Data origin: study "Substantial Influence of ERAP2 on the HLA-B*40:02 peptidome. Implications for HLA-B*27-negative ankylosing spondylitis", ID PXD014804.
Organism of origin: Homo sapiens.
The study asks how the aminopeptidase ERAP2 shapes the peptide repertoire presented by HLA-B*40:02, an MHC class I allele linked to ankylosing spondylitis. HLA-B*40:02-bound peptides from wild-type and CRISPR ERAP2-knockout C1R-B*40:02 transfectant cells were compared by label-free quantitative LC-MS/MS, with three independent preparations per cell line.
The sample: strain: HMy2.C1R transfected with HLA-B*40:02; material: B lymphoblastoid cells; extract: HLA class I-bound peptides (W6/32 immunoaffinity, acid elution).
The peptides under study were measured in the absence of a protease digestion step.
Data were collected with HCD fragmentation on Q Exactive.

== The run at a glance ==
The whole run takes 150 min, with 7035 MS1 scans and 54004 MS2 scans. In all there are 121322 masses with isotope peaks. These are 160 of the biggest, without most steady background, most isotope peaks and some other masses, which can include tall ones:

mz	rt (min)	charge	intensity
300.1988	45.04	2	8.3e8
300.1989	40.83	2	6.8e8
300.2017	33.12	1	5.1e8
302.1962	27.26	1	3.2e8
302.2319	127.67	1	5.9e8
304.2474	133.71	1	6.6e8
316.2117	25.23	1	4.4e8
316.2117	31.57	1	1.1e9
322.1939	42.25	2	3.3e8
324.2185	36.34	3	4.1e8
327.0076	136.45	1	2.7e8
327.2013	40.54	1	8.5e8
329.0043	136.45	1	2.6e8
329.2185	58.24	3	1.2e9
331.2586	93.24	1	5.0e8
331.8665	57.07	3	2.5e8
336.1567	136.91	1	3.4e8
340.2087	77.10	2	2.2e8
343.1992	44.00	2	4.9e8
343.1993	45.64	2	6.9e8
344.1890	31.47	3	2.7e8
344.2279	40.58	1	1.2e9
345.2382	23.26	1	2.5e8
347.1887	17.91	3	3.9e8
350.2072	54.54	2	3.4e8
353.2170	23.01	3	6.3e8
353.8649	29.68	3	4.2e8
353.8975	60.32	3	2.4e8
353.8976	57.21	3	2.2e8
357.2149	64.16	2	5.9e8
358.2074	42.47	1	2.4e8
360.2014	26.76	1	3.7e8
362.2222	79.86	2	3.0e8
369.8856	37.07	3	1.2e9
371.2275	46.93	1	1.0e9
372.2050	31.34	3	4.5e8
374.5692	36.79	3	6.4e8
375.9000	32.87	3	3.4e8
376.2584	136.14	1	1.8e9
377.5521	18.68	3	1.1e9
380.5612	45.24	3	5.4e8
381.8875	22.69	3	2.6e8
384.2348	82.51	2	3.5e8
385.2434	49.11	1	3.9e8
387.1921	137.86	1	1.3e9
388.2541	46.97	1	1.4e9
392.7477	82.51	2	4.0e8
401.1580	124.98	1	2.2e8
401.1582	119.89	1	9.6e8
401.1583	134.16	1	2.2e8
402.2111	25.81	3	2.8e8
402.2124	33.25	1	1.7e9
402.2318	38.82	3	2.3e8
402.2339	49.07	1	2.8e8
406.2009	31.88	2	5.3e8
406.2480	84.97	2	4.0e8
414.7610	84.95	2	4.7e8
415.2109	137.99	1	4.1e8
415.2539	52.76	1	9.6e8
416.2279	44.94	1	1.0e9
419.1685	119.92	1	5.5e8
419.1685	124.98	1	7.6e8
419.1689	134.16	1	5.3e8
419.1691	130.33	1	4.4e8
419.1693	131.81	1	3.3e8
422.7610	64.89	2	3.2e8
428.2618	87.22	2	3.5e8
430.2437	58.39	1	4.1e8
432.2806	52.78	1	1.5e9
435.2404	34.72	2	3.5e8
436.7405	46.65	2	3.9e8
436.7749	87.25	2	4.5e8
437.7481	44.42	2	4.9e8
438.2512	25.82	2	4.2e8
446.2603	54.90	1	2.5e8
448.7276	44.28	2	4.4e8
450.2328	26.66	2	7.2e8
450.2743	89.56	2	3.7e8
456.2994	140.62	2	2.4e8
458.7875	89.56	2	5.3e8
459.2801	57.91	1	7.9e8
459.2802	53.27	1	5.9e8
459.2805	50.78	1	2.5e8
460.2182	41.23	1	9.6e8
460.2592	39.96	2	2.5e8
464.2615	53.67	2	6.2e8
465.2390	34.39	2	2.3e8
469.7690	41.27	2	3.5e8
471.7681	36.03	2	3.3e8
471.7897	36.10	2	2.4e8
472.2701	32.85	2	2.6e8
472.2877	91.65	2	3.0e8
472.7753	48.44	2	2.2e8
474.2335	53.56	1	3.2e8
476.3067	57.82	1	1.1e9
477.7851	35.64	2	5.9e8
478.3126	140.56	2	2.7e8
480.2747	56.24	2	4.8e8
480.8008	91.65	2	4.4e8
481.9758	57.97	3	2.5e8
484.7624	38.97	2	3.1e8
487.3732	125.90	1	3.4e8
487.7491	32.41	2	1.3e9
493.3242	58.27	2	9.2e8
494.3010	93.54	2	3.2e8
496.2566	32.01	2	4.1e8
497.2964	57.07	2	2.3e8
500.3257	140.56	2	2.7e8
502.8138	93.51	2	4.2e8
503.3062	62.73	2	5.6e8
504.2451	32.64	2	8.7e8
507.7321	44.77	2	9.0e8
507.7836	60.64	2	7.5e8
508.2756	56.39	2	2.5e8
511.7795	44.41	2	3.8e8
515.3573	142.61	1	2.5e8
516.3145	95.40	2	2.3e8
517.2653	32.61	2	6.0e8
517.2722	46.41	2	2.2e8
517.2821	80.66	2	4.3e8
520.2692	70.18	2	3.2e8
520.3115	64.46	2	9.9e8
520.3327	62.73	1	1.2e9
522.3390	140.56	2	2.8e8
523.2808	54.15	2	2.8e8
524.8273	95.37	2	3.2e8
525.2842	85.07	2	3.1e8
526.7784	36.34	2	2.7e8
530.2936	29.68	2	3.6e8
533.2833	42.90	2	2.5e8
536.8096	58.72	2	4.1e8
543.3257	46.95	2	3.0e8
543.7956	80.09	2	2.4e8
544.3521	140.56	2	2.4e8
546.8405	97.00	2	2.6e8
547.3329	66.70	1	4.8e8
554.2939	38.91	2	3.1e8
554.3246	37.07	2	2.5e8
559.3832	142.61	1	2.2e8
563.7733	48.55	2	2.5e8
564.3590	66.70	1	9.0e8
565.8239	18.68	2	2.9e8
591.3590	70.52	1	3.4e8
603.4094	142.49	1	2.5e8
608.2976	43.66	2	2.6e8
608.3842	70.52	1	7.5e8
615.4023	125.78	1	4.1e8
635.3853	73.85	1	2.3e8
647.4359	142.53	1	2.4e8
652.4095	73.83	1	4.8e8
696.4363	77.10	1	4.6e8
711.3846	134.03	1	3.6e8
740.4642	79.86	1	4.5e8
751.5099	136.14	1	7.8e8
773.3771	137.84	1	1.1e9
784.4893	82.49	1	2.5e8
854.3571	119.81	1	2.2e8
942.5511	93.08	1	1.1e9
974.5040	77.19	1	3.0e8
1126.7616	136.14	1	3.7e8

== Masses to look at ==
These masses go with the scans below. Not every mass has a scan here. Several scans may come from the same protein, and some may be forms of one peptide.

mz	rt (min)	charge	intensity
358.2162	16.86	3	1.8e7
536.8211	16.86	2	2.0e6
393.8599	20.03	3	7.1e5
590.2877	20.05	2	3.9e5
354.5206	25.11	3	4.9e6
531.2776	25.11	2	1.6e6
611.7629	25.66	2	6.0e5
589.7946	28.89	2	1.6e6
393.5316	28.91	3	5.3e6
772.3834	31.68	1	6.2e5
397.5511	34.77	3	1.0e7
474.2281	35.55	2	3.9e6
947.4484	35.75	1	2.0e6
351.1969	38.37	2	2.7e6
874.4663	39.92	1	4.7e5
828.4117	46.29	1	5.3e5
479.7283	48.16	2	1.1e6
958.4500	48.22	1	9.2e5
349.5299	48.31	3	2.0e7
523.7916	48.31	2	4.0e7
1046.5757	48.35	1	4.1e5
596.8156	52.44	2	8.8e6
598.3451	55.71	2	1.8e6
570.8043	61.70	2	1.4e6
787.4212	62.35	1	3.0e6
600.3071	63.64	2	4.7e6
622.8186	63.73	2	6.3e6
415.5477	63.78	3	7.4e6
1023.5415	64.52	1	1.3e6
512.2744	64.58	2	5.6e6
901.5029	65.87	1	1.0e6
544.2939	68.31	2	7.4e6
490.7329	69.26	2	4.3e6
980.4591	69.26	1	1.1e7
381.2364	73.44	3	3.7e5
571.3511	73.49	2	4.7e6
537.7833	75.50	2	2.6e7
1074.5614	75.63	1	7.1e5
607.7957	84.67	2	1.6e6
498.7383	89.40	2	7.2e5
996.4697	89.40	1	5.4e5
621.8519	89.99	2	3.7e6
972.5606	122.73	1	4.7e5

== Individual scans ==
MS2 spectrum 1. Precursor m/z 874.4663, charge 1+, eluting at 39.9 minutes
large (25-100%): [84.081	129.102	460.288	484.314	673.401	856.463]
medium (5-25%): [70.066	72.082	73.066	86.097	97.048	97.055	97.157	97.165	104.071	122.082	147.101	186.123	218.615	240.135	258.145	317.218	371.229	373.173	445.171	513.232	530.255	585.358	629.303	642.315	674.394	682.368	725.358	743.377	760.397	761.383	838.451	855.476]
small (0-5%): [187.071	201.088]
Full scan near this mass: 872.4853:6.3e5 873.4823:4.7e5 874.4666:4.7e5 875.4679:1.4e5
Candidate: GENSGIGKL [0.90]
Source protein: Mis18-binding protein 1 (MIS18BP1, Q6P0N0)
Peak annotations:
84.081  K-NH3 immonium
86.097  L/I immonium
187.071  b2
317.218  y3
445.171  b5
725.358  b8-H2O
743.377  b8
856.463  parent-H2O

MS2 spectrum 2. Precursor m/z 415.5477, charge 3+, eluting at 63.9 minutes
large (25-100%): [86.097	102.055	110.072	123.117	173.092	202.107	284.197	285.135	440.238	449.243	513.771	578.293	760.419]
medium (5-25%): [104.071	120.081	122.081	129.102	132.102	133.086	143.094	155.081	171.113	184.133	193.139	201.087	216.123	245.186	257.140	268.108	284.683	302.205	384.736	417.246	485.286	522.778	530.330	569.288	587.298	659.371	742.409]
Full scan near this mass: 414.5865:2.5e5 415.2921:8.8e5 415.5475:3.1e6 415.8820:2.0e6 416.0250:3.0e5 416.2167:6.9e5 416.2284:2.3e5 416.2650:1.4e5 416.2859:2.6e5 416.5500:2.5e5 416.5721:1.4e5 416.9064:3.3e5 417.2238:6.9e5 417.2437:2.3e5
Candidate: AEFHTELERL [0.99]
Source protein: 26S proteasome non-ATPase regulatory subunit 8 (PSMD8, P48556)
Peak annotations:
86.097  L/I immonium
102.055  E immonium
110.072  H immonium
120.081  F immonium
132.102  y1
173.092  a2
201.087  b2
257.140  FH-CO internal
285.135  FH internal
417.246  y3
440.238  y7-H2O 2+
449.243  y7 2+
513.771  y8-H2O 2+
522.778  y8 2+
530.330  y4
578.293  y9-H2O 2+
587.298  y9 2+
659.371  y5
742.409  y6-H2O
760.419  y6

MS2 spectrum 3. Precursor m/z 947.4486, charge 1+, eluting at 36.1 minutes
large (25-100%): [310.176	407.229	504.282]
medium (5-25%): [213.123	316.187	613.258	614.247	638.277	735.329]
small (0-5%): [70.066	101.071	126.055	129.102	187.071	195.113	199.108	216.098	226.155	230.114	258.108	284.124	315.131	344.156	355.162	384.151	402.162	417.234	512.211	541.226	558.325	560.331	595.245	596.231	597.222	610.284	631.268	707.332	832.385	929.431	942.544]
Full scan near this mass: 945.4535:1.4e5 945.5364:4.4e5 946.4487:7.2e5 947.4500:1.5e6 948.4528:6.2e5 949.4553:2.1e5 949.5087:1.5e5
Candidate: GEQEPPPPP [0.99]
Source protein: 26S proteasome non-ATPase regulatory subunit 3 (PSMD3, O43242)
Peak annotations:
70.066  P immonium
101.071  Q immonium
187.071  b2
195.113  y2-H2O
213.123  y2
230.114  EQ-CO internal
258.108  EQ internal
310.176  y3
315.131  b3
355.162  QEP internal
407.229  y4
504.282  y5
541.226  b5
610.284  a6
638.277  b6
707.332  a7
735.329  b7
832.385  b8
929.431  parent-H2O

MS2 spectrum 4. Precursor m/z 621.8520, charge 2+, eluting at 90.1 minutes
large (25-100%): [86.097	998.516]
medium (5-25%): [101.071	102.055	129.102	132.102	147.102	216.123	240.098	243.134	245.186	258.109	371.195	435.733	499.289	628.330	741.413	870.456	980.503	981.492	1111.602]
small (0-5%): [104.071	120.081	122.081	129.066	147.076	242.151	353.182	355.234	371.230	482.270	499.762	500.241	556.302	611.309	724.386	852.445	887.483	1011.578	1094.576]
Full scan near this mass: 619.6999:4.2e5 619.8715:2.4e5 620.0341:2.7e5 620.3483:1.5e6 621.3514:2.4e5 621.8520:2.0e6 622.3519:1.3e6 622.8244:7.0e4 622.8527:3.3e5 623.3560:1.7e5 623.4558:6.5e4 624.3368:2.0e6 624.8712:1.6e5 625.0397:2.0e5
Candidate: KEIQELEQLL [0.99]
Source protein: Centromere protein F (CENPF, P49454)
Peak annotations:
86.097  L/I immonium
101.071  Q immonium
102.055  E immonium
132.102  y1
240.098  QE-H2O internal
242.151  IQ internal
243.134  EI internal
245.186  y2
258.109  QE internal
353.182  EIQ-H2O internal
355.234  y3-H2O
371.195  EIQ internal
371.230  b3
435.733  b7 2+
499.289  b4
499.762  b8 2+
556.302  b9 2+
611.309  b5-NH3
628.330  b5
724.386  b6-NH3
741.413  b6
852.445  b7-H2O
870.456  b7
980.503  b8-H2O
981.492  b8-NH3
998.516  b8
1094.576  b9-NH3
1111.602  b9

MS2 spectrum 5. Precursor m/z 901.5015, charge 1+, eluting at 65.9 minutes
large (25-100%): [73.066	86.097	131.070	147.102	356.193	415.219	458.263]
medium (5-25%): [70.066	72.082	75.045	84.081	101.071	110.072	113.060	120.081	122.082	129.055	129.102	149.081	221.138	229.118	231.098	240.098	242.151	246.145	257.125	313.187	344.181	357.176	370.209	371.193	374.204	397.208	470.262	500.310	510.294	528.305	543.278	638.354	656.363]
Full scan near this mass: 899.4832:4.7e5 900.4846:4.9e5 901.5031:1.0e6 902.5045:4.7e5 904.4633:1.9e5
Candidate: TEIALQQV [0.95]
Source protein: PX domain-containing protein kinase-like protein (PXK, Q7Z7A4)
Peak annotations:
72.082  V immonium
86.097  L/I immonium
101.071  Q immonium
231.098  b2
246.145  y2
313.187  ALQ internal
344.181  b3
356.193  y3-H2O
370.209  LQQ internal
374.204  y3
397.208  b4-H2O
415.219  b4
470.262  y4-NH3
500.310  a5
510.294  b5-H2O
528.305  b5
638.354  b6-H2O
656.363  b6

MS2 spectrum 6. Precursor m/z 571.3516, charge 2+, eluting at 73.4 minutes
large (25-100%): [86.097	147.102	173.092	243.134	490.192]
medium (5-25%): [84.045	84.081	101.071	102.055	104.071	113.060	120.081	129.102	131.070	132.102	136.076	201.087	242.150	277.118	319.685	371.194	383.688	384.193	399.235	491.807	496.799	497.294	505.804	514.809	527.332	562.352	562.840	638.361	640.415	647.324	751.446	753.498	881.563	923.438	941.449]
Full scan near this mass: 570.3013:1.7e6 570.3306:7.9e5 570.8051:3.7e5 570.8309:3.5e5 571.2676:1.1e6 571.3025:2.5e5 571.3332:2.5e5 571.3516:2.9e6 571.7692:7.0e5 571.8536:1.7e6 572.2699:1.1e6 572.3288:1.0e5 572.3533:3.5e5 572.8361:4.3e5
Candidate: REIKLLQEL [0.90] / KRLELIQEL [0.05]
Another sequence also explains some of the peaks.
Source protein: Cyclin-dependent kinase 7 (CDK7, P50613)
Peak annotations under the best match:
84.045  E-H2O immonium
84.081  K-NH3 immonium
86.097  L/I immonium
101.071  Q immonium
102.055  E immonium
132.102  y1
242.150  LQ internal
243.134  y2-H2O
371.194  y3-H2O
399.235  b3
496.799  b8-H2O 2+
497.294  b8-NH3 2+
505.804  b8 2+
527.332  b4
562.840  parent-NH3 2+
640.415  b5
753.498  b6
881.563  b7

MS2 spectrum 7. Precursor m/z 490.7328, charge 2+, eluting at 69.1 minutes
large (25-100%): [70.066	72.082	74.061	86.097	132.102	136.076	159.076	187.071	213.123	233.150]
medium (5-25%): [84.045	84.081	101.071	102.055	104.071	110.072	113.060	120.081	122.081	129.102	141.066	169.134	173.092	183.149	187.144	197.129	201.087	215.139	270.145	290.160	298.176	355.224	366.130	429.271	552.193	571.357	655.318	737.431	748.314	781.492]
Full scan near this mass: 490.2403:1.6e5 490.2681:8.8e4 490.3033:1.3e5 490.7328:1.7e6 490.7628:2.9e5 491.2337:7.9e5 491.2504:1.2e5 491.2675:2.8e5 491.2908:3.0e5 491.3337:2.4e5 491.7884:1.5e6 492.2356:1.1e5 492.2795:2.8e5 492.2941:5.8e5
Candidate: GEYSDPVTL [0.99]
Source protein: FSD1-like protein (FSD1L, Q9BXM9)
Peak annotations:
70.066  P immonium
72.082  V immonium
74.061  T immonium
84.045  E-H2O immonium
86.097  L/I immonium
102.055  E immonium
132.102  y1
136.076  Y immonium
159.076  a2
169.134  PV-CO internal
187.071  b2
197.129  PV internal
215.139  y2-H2O
233.150  y2
298.176  PVT internal
366.130  YSD internal
429.271  y4
552.193  b5
748.314  b7

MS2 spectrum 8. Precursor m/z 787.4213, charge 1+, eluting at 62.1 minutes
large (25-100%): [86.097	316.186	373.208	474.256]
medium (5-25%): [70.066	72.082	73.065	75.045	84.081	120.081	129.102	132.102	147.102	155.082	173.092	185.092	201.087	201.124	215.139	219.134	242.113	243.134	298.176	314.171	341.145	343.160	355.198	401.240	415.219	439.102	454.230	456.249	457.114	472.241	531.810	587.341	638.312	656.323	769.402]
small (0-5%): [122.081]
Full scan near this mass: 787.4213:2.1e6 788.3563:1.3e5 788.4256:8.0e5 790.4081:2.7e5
Candidate: AELTGPSL [0.99]
Source protein: PAS domain-containing serine/threonine-protein kinase (PASK, Q96RG2)
Peak annotations:
70.066  P immonium
86.097  L/I immonium
132.102  y1
155.082  GP internal
173.092  a2
185.092  PS internal
201.087  b2
201.124  y2-H2O
215.139  LT internal
219.134  y2
242.113  GPS internal
243.134  EL internal
298.176  y3-H2O
314.171  b3
316.186  y3
343.160  TGPS internal
355.198  y4-H2O
373.208  y4
415.219  b4
454.230  b5-H2O
456.249  y5-H2O
472.241  b5
474.256  y5
587.341  y6
638.312  b7-H2O
656.323  b7
769.402  parent-H2O

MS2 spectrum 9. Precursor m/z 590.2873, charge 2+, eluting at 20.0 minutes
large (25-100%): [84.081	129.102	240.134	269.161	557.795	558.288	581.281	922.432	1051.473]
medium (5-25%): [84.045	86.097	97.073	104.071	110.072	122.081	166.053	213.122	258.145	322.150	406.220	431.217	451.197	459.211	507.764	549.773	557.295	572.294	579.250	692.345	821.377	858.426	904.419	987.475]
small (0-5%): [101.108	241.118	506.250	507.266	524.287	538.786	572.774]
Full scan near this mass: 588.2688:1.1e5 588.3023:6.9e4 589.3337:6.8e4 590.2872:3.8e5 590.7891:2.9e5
Candidate: KETELQREM[+15.9949] [0.98]
Source protein: Centromere protein F (CENPF, P49454)
Peak annotations:
84.045  E-H2O immonium
84.081  K-NH3 immonium
86.097  L/I immonium
101.108  a1
166.053  y1
240.134  b2-H2O
241.118  b2-NH3
258.145  b2
451.197  y3
507.764  b8 2+
558.288  parent-CH4SO 2+
579.250  y4
581.281  parent-H2O 2+
692.345  y5
821.377  y6
858.426  y7-CH4SO
904.419  y7-H2O
922.432  y7
987.475  y8-CH4SO
1051.473  y8

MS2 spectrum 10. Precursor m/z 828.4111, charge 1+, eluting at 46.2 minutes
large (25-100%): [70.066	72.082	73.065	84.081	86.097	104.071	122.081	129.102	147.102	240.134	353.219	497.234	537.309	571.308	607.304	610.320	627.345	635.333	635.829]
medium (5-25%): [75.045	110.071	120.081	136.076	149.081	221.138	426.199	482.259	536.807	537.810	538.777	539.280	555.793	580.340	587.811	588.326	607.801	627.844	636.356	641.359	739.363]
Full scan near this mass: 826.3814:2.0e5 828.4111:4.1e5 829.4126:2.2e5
Candidate: GEAPAALEA [0.98]
Source protein: Cytoplasmic dynein 1 heavy chain 1 (DYNC1H1, Q14204)
Peak annotations:
70.066  P immonium
86.097  L/I immonium
240.134  APA internal
353.219  PAAL internal
426.199  b5
482.259  PAALE internal
497.234  b6
571.308  y6
610.320  b7
739.363  b8

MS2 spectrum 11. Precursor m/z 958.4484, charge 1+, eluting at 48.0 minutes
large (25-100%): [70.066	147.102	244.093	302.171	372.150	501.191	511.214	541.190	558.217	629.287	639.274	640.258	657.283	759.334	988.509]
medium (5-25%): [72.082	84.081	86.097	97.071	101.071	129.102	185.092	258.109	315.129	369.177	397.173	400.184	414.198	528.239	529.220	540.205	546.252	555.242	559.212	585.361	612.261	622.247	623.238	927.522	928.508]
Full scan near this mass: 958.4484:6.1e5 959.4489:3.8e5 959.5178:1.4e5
Candidate: NEQEGVPSV [0.99]
Source protein: FAS-associated factor 2 (FAF2, Q96CS3)
Peak annotations:
70.066  P immonium
72.082  V immonium
101.071  Q immonium
185.092  PS internal
244.093  b2
258.109  EQ internal
302.171  y3
315.129  QEG internal
372.150  b3
414.198  QEGV internal
501.191  b4
540.205  b5-H2O
541.190  b5-NH3
558.217  b5
629.287  a6
639.274  b6-H2O
640.258  b6-NH3
657.283  b6

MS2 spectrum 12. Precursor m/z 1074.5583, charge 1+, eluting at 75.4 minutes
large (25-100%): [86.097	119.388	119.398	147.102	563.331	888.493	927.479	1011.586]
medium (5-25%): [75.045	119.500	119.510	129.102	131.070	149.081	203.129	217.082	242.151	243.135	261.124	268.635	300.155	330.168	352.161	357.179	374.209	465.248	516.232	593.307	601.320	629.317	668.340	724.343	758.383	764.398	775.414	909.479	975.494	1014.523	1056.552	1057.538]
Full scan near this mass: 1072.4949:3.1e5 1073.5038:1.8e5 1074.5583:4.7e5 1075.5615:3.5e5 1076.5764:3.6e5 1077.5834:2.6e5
Candidate: GEIPDRLQF [0.99]
Source protein: 26S proteasome non-ATPase regulatory subunit 3 (PSMD3, O43242)
Peak annotations:
86.097  L/I immonium
242.151  LQ internal
243.135  EI internal
300.155  b3
563.331  y4
668.340  b6
758.383  y6-NH3
764.398  b7-NH3
775.414  y6
888.493  y7
909.479  b8
1056.552  parent-H2O
1057.538  parent-NH3

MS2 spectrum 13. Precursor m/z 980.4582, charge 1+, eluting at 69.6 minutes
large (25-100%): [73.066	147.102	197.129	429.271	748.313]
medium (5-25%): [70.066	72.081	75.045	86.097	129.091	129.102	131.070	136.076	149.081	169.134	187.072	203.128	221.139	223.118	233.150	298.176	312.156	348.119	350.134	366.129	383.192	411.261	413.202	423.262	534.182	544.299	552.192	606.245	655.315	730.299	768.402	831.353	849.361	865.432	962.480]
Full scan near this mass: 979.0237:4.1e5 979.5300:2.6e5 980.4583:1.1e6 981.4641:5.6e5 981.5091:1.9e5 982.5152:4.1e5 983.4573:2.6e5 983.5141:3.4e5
The same neutral mass as scan 7, at another charge. Recurring here: that scan's b2, b5, b7, y2 and y4.
Candidate: GEYSDPVTL [0.99]
Source protein: FSD1-like protein (FSD1L, Q9BXM9)
Peak annotations:
70.066  P immonium
72.081  V immonium
86.097  L/I immonium
136.076  Y immonium
169.134  PV-CO internal
187.072  b2
197.129  PV internal
233.150  y2
298.176  PVT internal
312.156  DPV internal
348.119  YSD-H2O internal
350.134  b3
366.129  YSD internal
411.261  y4-H2O
413.202  DPVT internal
429.271  y4
534.182  b5-H2O
544.299  y5
552.192  b5
730.299  b7-H2O
748.313  b7
831.353  b8-H2O
849.361  b8

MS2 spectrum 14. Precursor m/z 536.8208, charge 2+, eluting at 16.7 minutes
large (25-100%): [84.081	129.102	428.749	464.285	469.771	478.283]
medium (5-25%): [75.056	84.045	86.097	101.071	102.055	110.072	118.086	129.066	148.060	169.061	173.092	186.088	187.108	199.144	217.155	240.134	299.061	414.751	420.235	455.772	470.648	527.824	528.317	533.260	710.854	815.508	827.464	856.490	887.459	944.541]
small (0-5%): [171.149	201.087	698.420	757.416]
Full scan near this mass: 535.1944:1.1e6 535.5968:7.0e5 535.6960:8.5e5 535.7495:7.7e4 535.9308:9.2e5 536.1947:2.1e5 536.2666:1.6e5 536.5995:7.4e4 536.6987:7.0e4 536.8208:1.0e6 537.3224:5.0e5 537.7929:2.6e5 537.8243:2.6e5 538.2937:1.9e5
Candidate: KEKNKEVVV [0.99]
Source protein: PAS domain-containing serine/threonine-protein kinase (PASK, Q96RG2)
Peak annotations:
84.045  E-H2O immonium
84.081  K-NH3 immonium
102.055  E immonium
118.086  y1
199.144  y2-H2O
217.155  y2
240.134  b2-H2O
420.235  b7-NH3 2+
428.749  b7 2+
469.771  b8-NH3 2+
478.283  b8 2+
757.416  b6
856.490  b7
944.541  y8

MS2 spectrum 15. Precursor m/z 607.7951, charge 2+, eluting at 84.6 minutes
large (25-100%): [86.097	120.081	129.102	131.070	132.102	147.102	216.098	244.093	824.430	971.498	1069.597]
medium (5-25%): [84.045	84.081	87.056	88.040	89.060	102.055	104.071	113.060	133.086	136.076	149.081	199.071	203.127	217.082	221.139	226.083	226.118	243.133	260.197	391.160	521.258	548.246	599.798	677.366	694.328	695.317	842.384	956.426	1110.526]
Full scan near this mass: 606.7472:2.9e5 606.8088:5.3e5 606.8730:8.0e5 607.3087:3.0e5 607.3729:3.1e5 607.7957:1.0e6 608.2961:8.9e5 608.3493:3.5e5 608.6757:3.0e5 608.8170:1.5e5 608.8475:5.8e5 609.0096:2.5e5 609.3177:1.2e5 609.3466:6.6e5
Candidate: NEFFRPYEL [0.99]
Source protein: Polyphosphoinositide phosphatase (FIG4, Q92562)
Peak annotations:
84.045  E-H2O immonium
86.097  L/I immonium
87.056  a1
102.055  E immonium
120.081  F immonium
132.102  y1
136.076  Y immonium
216.098  a2
226.083  b2-H2O
243.133  y2-H2O
244.093  b2
391.160  b3
521.258  y4
677.366  y5
694.328  b5
824.430  y6
971.498  y7
Further peaks fit a co-eluting peptide: REFDFFNKI, 2+, precursor 608.31. Ions: y2 260.197, b4 548.246, b5 695.317, b6 842.384, b7 956.426

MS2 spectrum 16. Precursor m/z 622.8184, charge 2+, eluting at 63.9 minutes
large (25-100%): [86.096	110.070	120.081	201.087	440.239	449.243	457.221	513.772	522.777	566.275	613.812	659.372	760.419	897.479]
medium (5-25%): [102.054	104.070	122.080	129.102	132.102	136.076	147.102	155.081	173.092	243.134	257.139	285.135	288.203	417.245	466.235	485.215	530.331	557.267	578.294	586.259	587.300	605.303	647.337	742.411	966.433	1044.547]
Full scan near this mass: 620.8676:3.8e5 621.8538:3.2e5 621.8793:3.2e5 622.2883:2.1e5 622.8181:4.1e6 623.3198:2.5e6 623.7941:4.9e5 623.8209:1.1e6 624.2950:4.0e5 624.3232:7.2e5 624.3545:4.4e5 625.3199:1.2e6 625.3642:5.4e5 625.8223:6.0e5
Same neutral mass as scan 2, at another charge and at about the same time. Shared peaks include scan 2's y1, y3, y4, y5, y6, y7 2+, y8 2+ and y9 2+.
Candidate: AEFHTELERL [0.99]
Source protein: 26S proteasome non-ATPase regulatory subunit 8 (PSMD8, P48556)
Peak annotations:
86.096  L/I immonium
102.054  E immonium
110.070  H immonium
120.081  F immonium
132.102  y1
173.092  a2
201.087  b2
243.134  EL internal
257.139  FH-CO internal
285.135  FH internal
288.203  y2
417.245  y3
440.239  y7-H2O 2+
449.243  y7 2+
457.221  a4
485.215  b4
513.772  y8-H2O 2+
522.777  y8 2+
530.331  y4
557.267  b9 2+
578.294  y9-H2O 2+
586.259  b5
587.300  y9 2+
613.812  parent-H2O 2+
659.372  y5
742.411  y6-H2O
760.419  y6
897.479  y7
1044.547  y8

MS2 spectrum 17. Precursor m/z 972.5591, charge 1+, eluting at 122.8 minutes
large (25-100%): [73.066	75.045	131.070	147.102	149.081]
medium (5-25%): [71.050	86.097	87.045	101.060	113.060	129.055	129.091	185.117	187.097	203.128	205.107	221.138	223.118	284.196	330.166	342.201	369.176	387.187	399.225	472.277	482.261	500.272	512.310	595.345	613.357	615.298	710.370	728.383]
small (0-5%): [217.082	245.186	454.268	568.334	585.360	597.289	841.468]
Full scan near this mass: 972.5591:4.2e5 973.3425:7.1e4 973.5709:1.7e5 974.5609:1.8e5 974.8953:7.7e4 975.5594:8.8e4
Candidate: SELGILDLI [0.99]
Source protein: AP-3 complex subunit sigma-1 (AP3S1, Q92572) (or a close relative)
Peak annotations:
86.097  L/I immonium
217.082  b2
245.186  y2
284.196  LGI internal
330.166  b3
342.201  y3-H2O
369.176  b4-H2O
387.187  b4
399.225  GILD internal
472.277  a5
482.261  b5-H2O
500.272  b5
585.360  a6
595.345  b6-H2O
613.357  b6
710.370  b7-H2O
728.383  b7
841.468  b8

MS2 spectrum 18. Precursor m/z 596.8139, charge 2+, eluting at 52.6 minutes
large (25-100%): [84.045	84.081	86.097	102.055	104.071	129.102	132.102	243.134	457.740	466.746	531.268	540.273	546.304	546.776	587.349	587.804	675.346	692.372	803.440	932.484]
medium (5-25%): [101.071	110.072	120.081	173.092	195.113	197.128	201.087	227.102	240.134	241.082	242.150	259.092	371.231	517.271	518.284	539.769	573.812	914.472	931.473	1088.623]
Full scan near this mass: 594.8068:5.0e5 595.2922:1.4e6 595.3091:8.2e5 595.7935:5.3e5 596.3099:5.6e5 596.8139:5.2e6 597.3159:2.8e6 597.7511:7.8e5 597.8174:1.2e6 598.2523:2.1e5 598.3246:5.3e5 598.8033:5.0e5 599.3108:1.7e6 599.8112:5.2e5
Candidate: REFLEKEEL [0.99]
Source protein: Sorting nexin-1 (SNX1, Q13596)
Peak annotations:
84.045  E-H2O immonium
84.081  K-NH3 immonium
86.097  L/I immonium
102.055  E immonium
120.081  F immonium
132.102  y1
241.082  EE-H2O internal
243.134  y2-H2O
259.092  EE internal
371.231  LEK internal
457.740  b7-H2O 2+
466.746  b7 2+
518.284  y4
531.268  b8 2+
546.304  b4
587.804  parent-H2O 2+
675.346  b5
803.440  b6
914.472  b7-H2O
932.484  b7

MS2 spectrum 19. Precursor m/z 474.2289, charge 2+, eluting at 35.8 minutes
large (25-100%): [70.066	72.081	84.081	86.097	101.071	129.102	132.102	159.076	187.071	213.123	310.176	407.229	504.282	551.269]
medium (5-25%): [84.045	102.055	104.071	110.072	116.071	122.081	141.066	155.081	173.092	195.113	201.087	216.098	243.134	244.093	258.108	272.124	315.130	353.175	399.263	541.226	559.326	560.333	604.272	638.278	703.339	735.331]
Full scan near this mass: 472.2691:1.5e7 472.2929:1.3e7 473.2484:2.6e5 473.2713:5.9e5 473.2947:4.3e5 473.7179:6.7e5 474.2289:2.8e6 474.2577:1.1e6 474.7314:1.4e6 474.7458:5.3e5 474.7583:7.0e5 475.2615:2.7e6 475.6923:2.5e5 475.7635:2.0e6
The same neutral mass as scan 3, at another charge and at about the same time. The peaks in common include that scan's b3, b5, b6, b7, y2, y3, y4 and y5.
Candidate: GEQEPPPPP [0.99]
Source protein: 26S proteasome non-ATPase regulatory subunit 3 (PSMD3, O43242)
Peak annotations:
70.066  P immonium
84.045  E-H2O immonium
101.071  Q immonium
102.055  E immonium
116.071  y1
159.076  a2
187.071  b2
195.113  y2-H2O
213.123  y2
258.108  EQ internal
310.176  y3
315.130  b3
407.229  y4
504.282  y5
541.226  b5
638.278  b6
735.331  b7

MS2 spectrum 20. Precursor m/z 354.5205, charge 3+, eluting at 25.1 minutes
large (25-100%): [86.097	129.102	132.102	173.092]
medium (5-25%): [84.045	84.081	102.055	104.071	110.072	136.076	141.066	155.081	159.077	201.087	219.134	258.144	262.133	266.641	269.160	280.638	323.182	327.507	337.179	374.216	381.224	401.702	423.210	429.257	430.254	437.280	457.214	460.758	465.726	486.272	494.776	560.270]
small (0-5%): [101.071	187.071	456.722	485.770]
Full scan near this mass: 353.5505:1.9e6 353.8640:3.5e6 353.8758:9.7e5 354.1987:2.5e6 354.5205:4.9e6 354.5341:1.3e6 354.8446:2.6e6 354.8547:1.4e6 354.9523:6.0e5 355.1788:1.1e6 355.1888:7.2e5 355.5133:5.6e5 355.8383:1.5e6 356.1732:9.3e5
Candidate: REHHIEQL [0.85]
Source protein: Centromere protein F (CENPF, P49454)
Peak annotations:
84.045  E-H2O immonium
86.097  L/I immonium
101.071  Q immonium
102.055  E immonium
110.072  H immonium
132.102  y1
280.638  b4 2+
337.179  b5 2+
401.702  b6 2+
423.210  b3
456.722  b7-H2O 2+
457.214  b7-NH3 2+
465.726  b7 2+
560.270  b4

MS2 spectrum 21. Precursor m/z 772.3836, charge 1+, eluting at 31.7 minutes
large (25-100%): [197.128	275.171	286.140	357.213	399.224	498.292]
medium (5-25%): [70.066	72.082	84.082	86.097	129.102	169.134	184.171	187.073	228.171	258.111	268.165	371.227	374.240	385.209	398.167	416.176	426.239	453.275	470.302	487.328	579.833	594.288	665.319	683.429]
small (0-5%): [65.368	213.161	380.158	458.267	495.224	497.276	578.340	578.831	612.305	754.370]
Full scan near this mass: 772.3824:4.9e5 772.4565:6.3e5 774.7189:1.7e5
Candidate: GEAGTPVAA [0.99]
Source protein: Numb-like protein (NUMBL, Q9Y6R0)
Peak annotations:
70.066  P immonium
72.082  V immonium
187.073  b2
258.111  b3
268.165  PVA internal
357.213  y4
398.167  b5-H2O
416.176  b5
458.267  y5
495.224  b6-H2O
497.276  y6-H2O
594.288  b7-H2O
612.305  b7
665.319  b8-H2O
754.370  parent-H2O
Further peaks fit a co-eluting peptide: GEVIVKGA, 1+, precursor 772.46. Ions: y3 275.171, b3 286.140, y4 374.240, b4 399.224, y5 487.328

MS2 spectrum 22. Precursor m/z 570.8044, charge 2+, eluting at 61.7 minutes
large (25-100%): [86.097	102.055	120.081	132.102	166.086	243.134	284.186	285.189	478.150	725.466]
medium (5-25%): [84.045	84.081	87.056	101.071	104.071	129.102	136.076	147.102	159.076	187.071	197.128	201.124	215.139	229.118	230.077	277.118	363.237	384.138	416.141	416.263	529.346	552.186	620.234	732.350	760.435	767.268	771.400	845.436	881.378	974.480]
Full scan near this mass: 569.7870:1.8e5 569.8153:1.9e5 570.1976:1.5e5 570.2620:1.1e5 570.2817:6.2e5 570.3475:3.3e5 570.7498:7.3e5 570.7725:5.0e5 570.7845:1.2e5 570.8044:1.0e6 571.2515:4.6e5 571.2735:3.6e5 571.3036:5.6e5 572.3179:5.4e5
Candidate: GENDPVLQRI [0.99]
Source protein: Microtubule-associated protein RP/EB family member 1 (MAPRE1, Q15691)
Peak annotations:
84.045  E-H2O immonium
86.097  L/I immonium
87.056  N immonium
101.071  Q immonium
102.055  E immonium
132.102  y1
159.076  a2
187.071  b2
363.237  y6 2+
416.141  b4
416.263  y3
529.346  y4
725.466  y6

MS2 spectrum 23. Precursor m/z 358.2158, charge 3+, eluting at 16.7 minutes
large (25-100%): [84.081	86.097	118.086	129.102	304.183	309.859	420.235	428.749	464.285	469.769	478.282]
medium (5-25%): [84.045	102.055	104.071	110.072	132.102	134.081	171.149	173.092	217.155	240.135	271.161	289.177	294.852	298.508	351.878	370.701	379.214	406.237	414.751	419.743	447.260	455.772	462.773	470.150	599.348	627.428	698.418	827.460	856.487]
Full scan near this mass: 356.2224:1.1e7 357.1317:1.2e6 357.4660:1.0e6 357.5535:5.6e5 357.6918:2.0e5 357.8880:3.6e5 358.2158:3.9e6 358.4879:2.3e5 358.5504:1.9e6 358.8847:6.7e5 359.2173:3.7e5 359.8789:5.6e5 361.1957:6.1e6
Same neutral mass as scan 14, in a different charge state and at about the same time. The peaks in common include that scan's b7, b7 2+, b8 2+, y1 and y2.
Candidate: KEKNKEVVV [0.90]
Source protein: PAS domain-containing serine/threonine-protein kinase (PASK, Q96RG2)
Peak annotations:
84.045  E-H2O immonium
84.081  K-NH3 immonium
102.055  E immonium
118.086  y1
217.155  y2
240.135  b2-H2O
370.701  b6-NH3 2+
379.214  b6 2+
419.743  b7-H2O 2+
420.235  b7-NH3 2+
428.749  b7 2+
469.769  b8-NH3 2+
478.282  b8 2+
856.487  b7

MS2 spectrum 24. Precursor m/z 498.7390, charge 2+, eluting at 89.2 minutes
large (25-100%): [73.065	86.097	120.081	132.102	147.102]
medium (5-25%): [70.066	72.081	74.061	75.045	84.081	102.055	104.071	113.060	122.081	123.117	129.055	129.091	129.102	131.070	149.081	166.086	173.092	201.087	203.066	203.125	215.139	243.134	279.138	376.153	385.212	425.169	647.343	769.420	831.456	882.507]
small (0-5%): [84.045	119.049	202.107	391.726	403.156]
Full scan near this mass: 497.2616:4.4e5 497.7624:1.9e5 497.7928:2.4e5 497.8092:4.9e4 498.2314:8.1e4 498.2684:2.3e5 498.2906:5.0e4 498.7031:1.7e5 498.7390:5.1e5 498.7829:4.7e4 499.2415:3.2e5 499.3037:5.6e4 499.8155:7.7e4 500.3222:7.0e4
Candidate: SDFPLSAM[+15.9949]L [0.99]
Source protein: Mannose-1-phosphate guanylyltransferase regulatory subunit alpha (GMPPA, Q96IJ6)
Peak annotations:
70.066  P immonium
86.097  L/I immonium
120.081  F immonium
132.102  y1
203.066  b2
215.139  y2-CH4SO
279.138  y2
647.343  y6

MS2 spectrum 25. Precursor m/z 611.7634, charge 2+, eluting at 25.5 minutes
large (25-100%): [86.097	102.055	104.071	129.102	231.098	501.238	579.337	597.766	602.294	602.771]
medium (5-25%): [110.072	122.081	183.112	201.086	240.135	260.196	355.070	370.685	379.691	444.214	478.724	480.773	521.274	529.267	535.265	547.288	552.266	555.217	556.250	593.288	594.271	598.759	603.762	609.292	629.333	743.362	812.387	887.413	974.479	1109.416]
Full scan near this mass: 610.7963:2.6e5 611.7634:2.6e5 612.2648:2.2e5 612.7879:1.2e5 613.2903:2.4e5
Candidate: unknown

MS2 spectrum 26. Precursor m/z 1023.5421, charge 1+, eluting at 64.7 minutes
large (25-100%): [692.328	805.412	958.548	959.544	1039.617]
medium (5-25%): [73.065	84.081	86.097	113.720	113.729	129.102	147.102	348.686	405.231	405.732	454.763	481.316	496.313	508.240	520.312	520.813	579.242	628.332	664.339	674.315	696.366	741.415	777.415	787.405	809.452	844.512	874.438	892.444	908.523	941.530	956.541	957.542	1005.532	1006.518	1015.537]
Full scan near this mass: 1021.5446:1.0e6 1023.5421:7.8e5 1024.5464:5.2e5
Candidate: KEM[+15.9949]SSIISL [0.99]
Source protein: Centromere protein F (CENPF, P49454)
Peak annotations:
84.081  K-NH3 immonium
86.097  L/I immonium
579.242  b5
628.332  b6-CH4SO
674.315  b6-H2O
692.328  b6
741.415  b7-CH4SO
777.415  a7
787.405  b7-H2O
805.412  b7
874.438  b8-H2O
892.444  b8
959.544  parent-CH4SO
1005.532  parent-H2O
1006.518  parent-NH3

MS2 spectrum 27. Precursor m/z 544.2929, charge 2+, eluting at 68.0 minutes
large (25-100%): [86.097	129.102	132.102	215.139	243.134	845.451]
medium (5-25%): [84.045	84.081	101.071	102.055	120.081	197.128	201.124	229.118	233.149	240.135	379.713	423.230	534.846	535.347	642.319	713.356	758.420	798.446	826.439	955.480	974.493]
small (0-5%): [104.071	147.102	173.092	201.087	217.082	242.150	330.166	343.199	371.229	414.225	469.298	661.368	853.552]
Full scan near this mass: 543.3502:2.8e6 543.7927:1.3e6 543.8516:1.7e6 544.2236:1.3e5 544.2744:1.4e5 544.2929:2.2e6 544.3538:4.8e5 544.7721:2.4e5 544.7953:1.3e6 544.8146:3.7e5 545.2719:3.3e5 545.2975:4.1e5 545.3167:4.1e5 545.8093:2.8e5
Candidate: LESPERPFL [0.99]
Source protein: Phosphoglycerate kinase 1 (PGK1, P00558)
Peak annotations:
84.045  E-H2O immonium
86.097  L/I immonium
102.055  E immonium
120.081  F immonium
132.102  y1
215.139  a2
217.082  ES internal
243.134  b2
330.166  b3
379.713  y6 2+
414.225  y7-H2O 2+
423.230  y7 2+
661.368  y5
758.420  y6
845.451  y7
974.493  y8

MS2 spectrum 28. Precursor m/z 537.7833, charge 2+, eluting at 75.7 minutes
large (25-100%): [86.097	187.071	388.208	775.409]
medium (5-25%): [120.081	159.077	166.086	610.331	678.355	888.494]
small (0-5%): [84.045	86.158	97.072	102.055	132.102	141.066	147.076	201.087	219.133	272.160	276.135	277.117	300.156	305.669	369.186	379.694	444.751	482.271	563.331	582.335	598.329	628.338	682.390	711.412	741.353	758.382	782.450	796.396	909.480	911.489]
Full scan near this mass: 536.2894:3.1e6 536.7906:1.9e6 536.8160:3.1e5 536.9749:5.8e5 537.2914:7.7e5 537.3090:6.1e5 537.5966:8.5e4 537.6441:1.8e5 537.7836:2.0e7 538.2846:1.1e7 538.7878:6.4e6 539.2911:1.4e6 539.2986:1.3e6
The same neutral mass as scan 12, at another charge and at about the same time. Recurring here: scan 12's b3, b8, y4, y6 and y7.
Candidate: GEIPDRLQF [0.99]
Source protein: 26S proteasome non-ATPase regulatory subunit 3 (PSMD3, O43242)
Peak annotations:
84.045  E-H2O immonium
86.097  L/I immonium
102.055  E immonium
120.081  F immonium
159.077  a2
166.086  y1
187.071  b2
272.160  a3
276.135  y2-H2O
277.117  y2-NH3
300.156  b3
369.186  PDR internal
379.694  y6-NH3 2+
388.208  y6 2+
444.751  y7 2+
482.271  IPDR internal
563.331  y4
610.331  PDRLQ internal
678.355  y5
758.382  y6-NH3
775.409  y6
888.494  y7
909.480  b8

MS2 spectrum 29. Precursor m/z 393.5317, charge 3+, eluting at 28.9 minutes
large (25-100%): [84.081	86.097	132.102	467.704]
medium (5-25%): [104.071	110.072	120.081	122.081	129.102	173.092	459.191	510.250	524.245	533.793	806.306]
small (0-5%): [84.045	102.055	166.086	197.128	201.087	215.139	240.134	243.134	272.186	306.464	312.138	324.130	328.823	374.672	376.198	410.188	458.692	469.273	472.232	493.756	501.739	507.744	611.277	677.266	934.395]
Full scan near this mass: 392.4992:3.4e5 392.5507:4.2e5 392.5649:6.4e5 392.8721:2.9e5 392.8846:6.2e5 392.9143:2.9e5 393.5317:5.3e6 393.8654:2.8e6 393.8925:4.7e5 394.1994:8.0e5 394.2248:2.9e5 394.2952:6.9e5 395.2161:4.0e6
Candidate: KESEHHADLL [0.99]
Source protein: Centromere protein F (CENPF, P49454)
Peak annotations:
84.045  E-H2O immonium
84.081  K-NH3 immonium
86.097  L/I immonium
102.055  E immonium
110.072  H immonium
132.102  y1
173.092  b3 2+
240.134  b2-H2O
324.130  HAD internal
374.672  b6 2+
410.188  b7 2+
458.692  b8-H2O 2+
459.191  b8-NH3 2+
467.704  b8 2+
524.245  b9 2+
611.277  b5
934.395  b8

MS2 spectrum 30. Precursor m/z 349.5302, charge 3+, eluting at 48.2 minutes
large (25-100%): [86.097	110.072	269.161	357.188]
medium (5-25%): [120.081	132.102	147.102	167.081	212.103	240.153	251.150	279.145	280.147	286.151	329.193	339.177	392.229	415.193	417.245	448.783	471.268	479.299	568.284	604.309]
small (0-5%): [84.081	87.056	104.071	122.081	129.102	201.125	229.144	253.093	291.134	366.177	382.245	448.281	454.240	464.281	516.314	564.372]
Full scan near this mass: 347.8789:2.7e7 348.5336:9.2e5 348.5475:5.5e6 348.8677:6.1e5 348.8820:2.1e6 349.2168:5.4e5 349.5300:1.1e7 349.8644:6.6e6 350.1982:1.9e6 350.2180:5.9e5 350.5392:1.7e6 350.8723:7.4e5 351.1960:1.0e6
Candidate: REAPNPIHL [0.99]
Source protein: Eukaryotic translation initiation factor 3 subunit F (EIF3F, O00303)
Peak annotations:
86.097  L/I immonium
87.056  N immonium
110.072  H immonium
132.102  y1
212.103  PN internal
240.153  y4 2+
251.150  y2-H2O
269.161  y2
286.151  b2
329.193  a3
339.177  b3-H2O
357.188  b3
382.245  y3
454.240  b4
479.299  y4
568.284  b5

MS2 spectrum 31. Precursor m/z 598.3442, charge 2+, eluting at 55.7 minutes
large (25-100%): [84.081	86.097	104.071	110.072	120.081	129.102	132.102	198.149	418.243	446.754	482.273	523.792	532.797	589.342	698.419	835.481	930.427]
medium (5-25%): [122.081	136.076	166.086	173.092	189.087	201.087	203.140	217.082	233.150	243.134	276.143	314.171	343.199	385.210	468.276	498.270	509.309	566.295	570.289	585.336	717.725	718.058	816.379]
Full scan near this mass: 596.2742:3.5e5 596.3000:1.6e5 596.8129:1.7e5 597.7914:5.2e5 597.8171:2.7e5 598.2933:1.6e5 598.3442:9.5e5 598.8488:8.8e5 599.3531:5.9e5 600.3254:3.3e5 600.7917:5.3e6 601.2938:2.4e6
Candidate: RESIVLHGATL [0.99]
Source protein: Mannose-1-phosphate guanylyltransferase regulatory subunit alpha (GMPPA, Q96IJ6)
Peak annotations:
86.097  L/I immonium
110.072  H immonium
132.102  y1
173.092  AT internal
189.087  ES-CO internal
217.082  ES internal
233.150  y2
343.199  y4-H2O
418.243  b7 2+
446.754  b8 2+
482.273  b9 2+
498.270  y5
523.792  b10-H2O 2+
532.797  b10 2+
585.336  b5
589.342  parent-H2O 2+
698.419  b6
835.481  b7

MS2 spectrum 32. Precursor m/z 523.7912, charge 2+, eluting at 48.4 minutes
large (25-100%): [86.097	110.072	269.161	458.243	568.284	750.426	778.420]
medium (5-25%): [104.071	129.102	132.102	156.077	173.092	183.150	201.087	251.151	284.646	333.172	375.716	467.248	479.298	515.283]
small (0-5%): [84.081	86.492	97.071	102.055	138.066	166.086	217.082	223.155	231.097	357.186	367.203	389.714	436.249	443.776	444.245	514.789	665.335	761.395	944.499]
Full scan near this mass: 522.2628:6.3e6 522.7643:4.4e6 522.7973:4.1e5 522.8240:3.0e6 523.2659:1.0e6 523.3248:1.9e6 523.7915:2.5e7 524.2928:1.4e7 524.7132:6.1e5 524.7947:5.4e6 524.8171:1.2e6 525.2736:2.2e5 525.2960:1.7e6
Same neutral mass as scan 30, at another charge and at about the same time. Recurring here: that scan's b3, b5, y1, y2 and y4.
Candidate: REAPNPIHL [0.99]
Source protein: Eukaryotic translation initiation factor 3 subunit F (EIF3F, O00303)
Peak annotations:
86.097  L/I immonium
102.055  E immonium
110.072  H immonium
132.102  y1
173.092  EA-CO internal
201.087  EA internal
251.151  y2-H2O
269.161  y2
284.646  b5 2+
333.172  b6 2+
357.186  b3
389.714  b7 2+
458.243  b8 2+
479.298  y4
514.789  parent-H2O 2+
515.283  parent-NH3 2+
568.284  b5
665.335  b6
750.426  a7
761.395  b7-NH3
778.420  b7

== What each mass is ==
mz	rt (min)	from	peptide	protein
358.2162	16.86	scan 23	KEKNKEVVV	PASK
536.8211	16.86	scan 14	KEKNKEVVV	PASK
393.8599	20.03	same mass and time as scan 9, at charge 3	KETELQREM[+15.9949]	CENPF
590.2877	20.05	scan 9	KETELQREM[+15.9949]	CENPF
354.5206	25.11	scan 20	REHHIEQL	CENPF
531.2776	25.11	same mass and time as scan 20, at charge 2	REHHIEQL	CENPF
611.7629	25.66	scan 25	unknown	-
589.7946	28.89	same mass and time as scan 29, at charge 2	KESEHHADLL	CENPF
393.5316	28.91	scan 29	KESEHHADLL	CENPF
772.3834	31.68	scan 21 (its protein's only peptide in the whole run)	GEAGTPVAA	NUMBL (rests on one peptide)
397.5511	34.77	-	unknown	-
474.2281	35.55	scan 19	GEQEPPPPP	PSMD3
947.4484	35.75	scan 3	GEQEPPPPP	PSMD3
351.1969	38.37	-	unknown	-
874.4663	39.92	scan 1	GENSGIGKL	MIS18BP1
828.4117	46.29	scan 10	GEAPAALEA	DYNC1H1
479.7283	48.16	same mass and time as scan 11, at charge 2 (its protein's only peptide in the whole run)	NEQEGVPSV	FAF2 (rests on one peptide)
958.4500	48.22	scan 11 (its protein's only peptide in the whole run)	NEQEGVPSV	FAF2 (rests on one peptide)
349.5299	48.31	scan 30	REAPNPIHL	EIF3F
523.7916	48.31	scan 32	REAPNPIHL	EIF3F
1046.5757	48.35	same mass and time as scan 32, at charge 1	REAPNPIHL	EIF3F
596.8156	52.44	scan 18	REFLEKEEL	SNX1
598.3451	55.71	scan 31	RESIVLHGATL	GMPPA
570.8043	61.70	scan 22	GENDPVLQRI	MAPRE1
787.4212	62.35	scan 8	AELTGPSL	PASK
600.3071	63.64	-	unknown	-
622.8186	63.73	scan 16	AEFHTELERL	PSMD8
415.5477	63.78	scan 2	AEFHTELERL	PSMD8
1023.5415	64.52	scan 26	KEM[+15.9949]SSIISL	CENPF
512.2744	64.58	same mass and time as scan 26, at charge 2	KEM[+15.9949]SSIISL	CENPF
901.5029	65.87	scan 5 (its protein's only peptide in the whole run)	TEIALQQV	PXK (rests on one peptide)
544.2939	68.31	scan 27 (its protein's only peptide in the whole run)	LESPERPFL	PGK1 (rests on one peptide)
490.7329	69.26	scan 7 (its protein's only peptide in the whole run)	GEYSDPVTL	FSD1L (rests on one peptide)
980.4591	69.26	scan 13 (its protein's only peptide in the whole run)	GEYSDPVTL	FSD1L (rests on one peptide)
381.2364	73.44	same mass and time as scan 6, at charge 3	REIKLLQEL	CDK7
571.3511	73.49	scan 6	REIKLLQEL	CDK7
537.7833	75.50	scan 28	GEIPDRLQF	PSMD3
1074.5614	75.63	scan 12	GEIPDRLQF	PSMD3
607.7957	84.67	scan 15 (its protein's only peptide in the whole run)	NEFFRPYEL	FIG4 (rests on one peptide)
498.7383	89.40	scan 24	SDFPLSAM[+15.9949]L	GMPPA
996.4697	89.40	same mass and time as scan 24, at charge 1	SDFPLSAM[+15.9949]L	GMPPA
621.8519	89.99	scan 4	KEIQELEQLL	CENPF
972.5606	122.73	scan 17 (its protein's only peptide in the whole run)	SELGILDLI	AP3S1 (or a close relative) (rests on one peptide)

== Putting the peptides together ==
- Scans 3, 12, 19 and 28: 2 peptides of 26S proteasome non-ATPase regulatory subunit 3 (PSMD3, O43242). These scans cover residues 22-30 and 340-348 of its 534 residues.
- Scans 4, 9, 20, 26 and 29: 5 peptides of Centromere protein F (CENPF, P49454). These scans cover residues 577-584, 956-964, 1579-1588, 2325-2334 and 2617-2625 of its 3114 residues.
- Scans 8, 14 and 23: 2 peptides of PAS domain-containing serine/threonine-protein kinase (PASK, Q96RG2). These scans cover residues 959-966 and 1019-1027 of its 1323 residues.
- Scans 24 and 31: 2 peptides of Mannose-1-phosphate guanylyltransferase regulatory subunit alpha (GMPPA, Q96IJ6). These scans cover residues 119-127 and 320-330 of its 420 residues.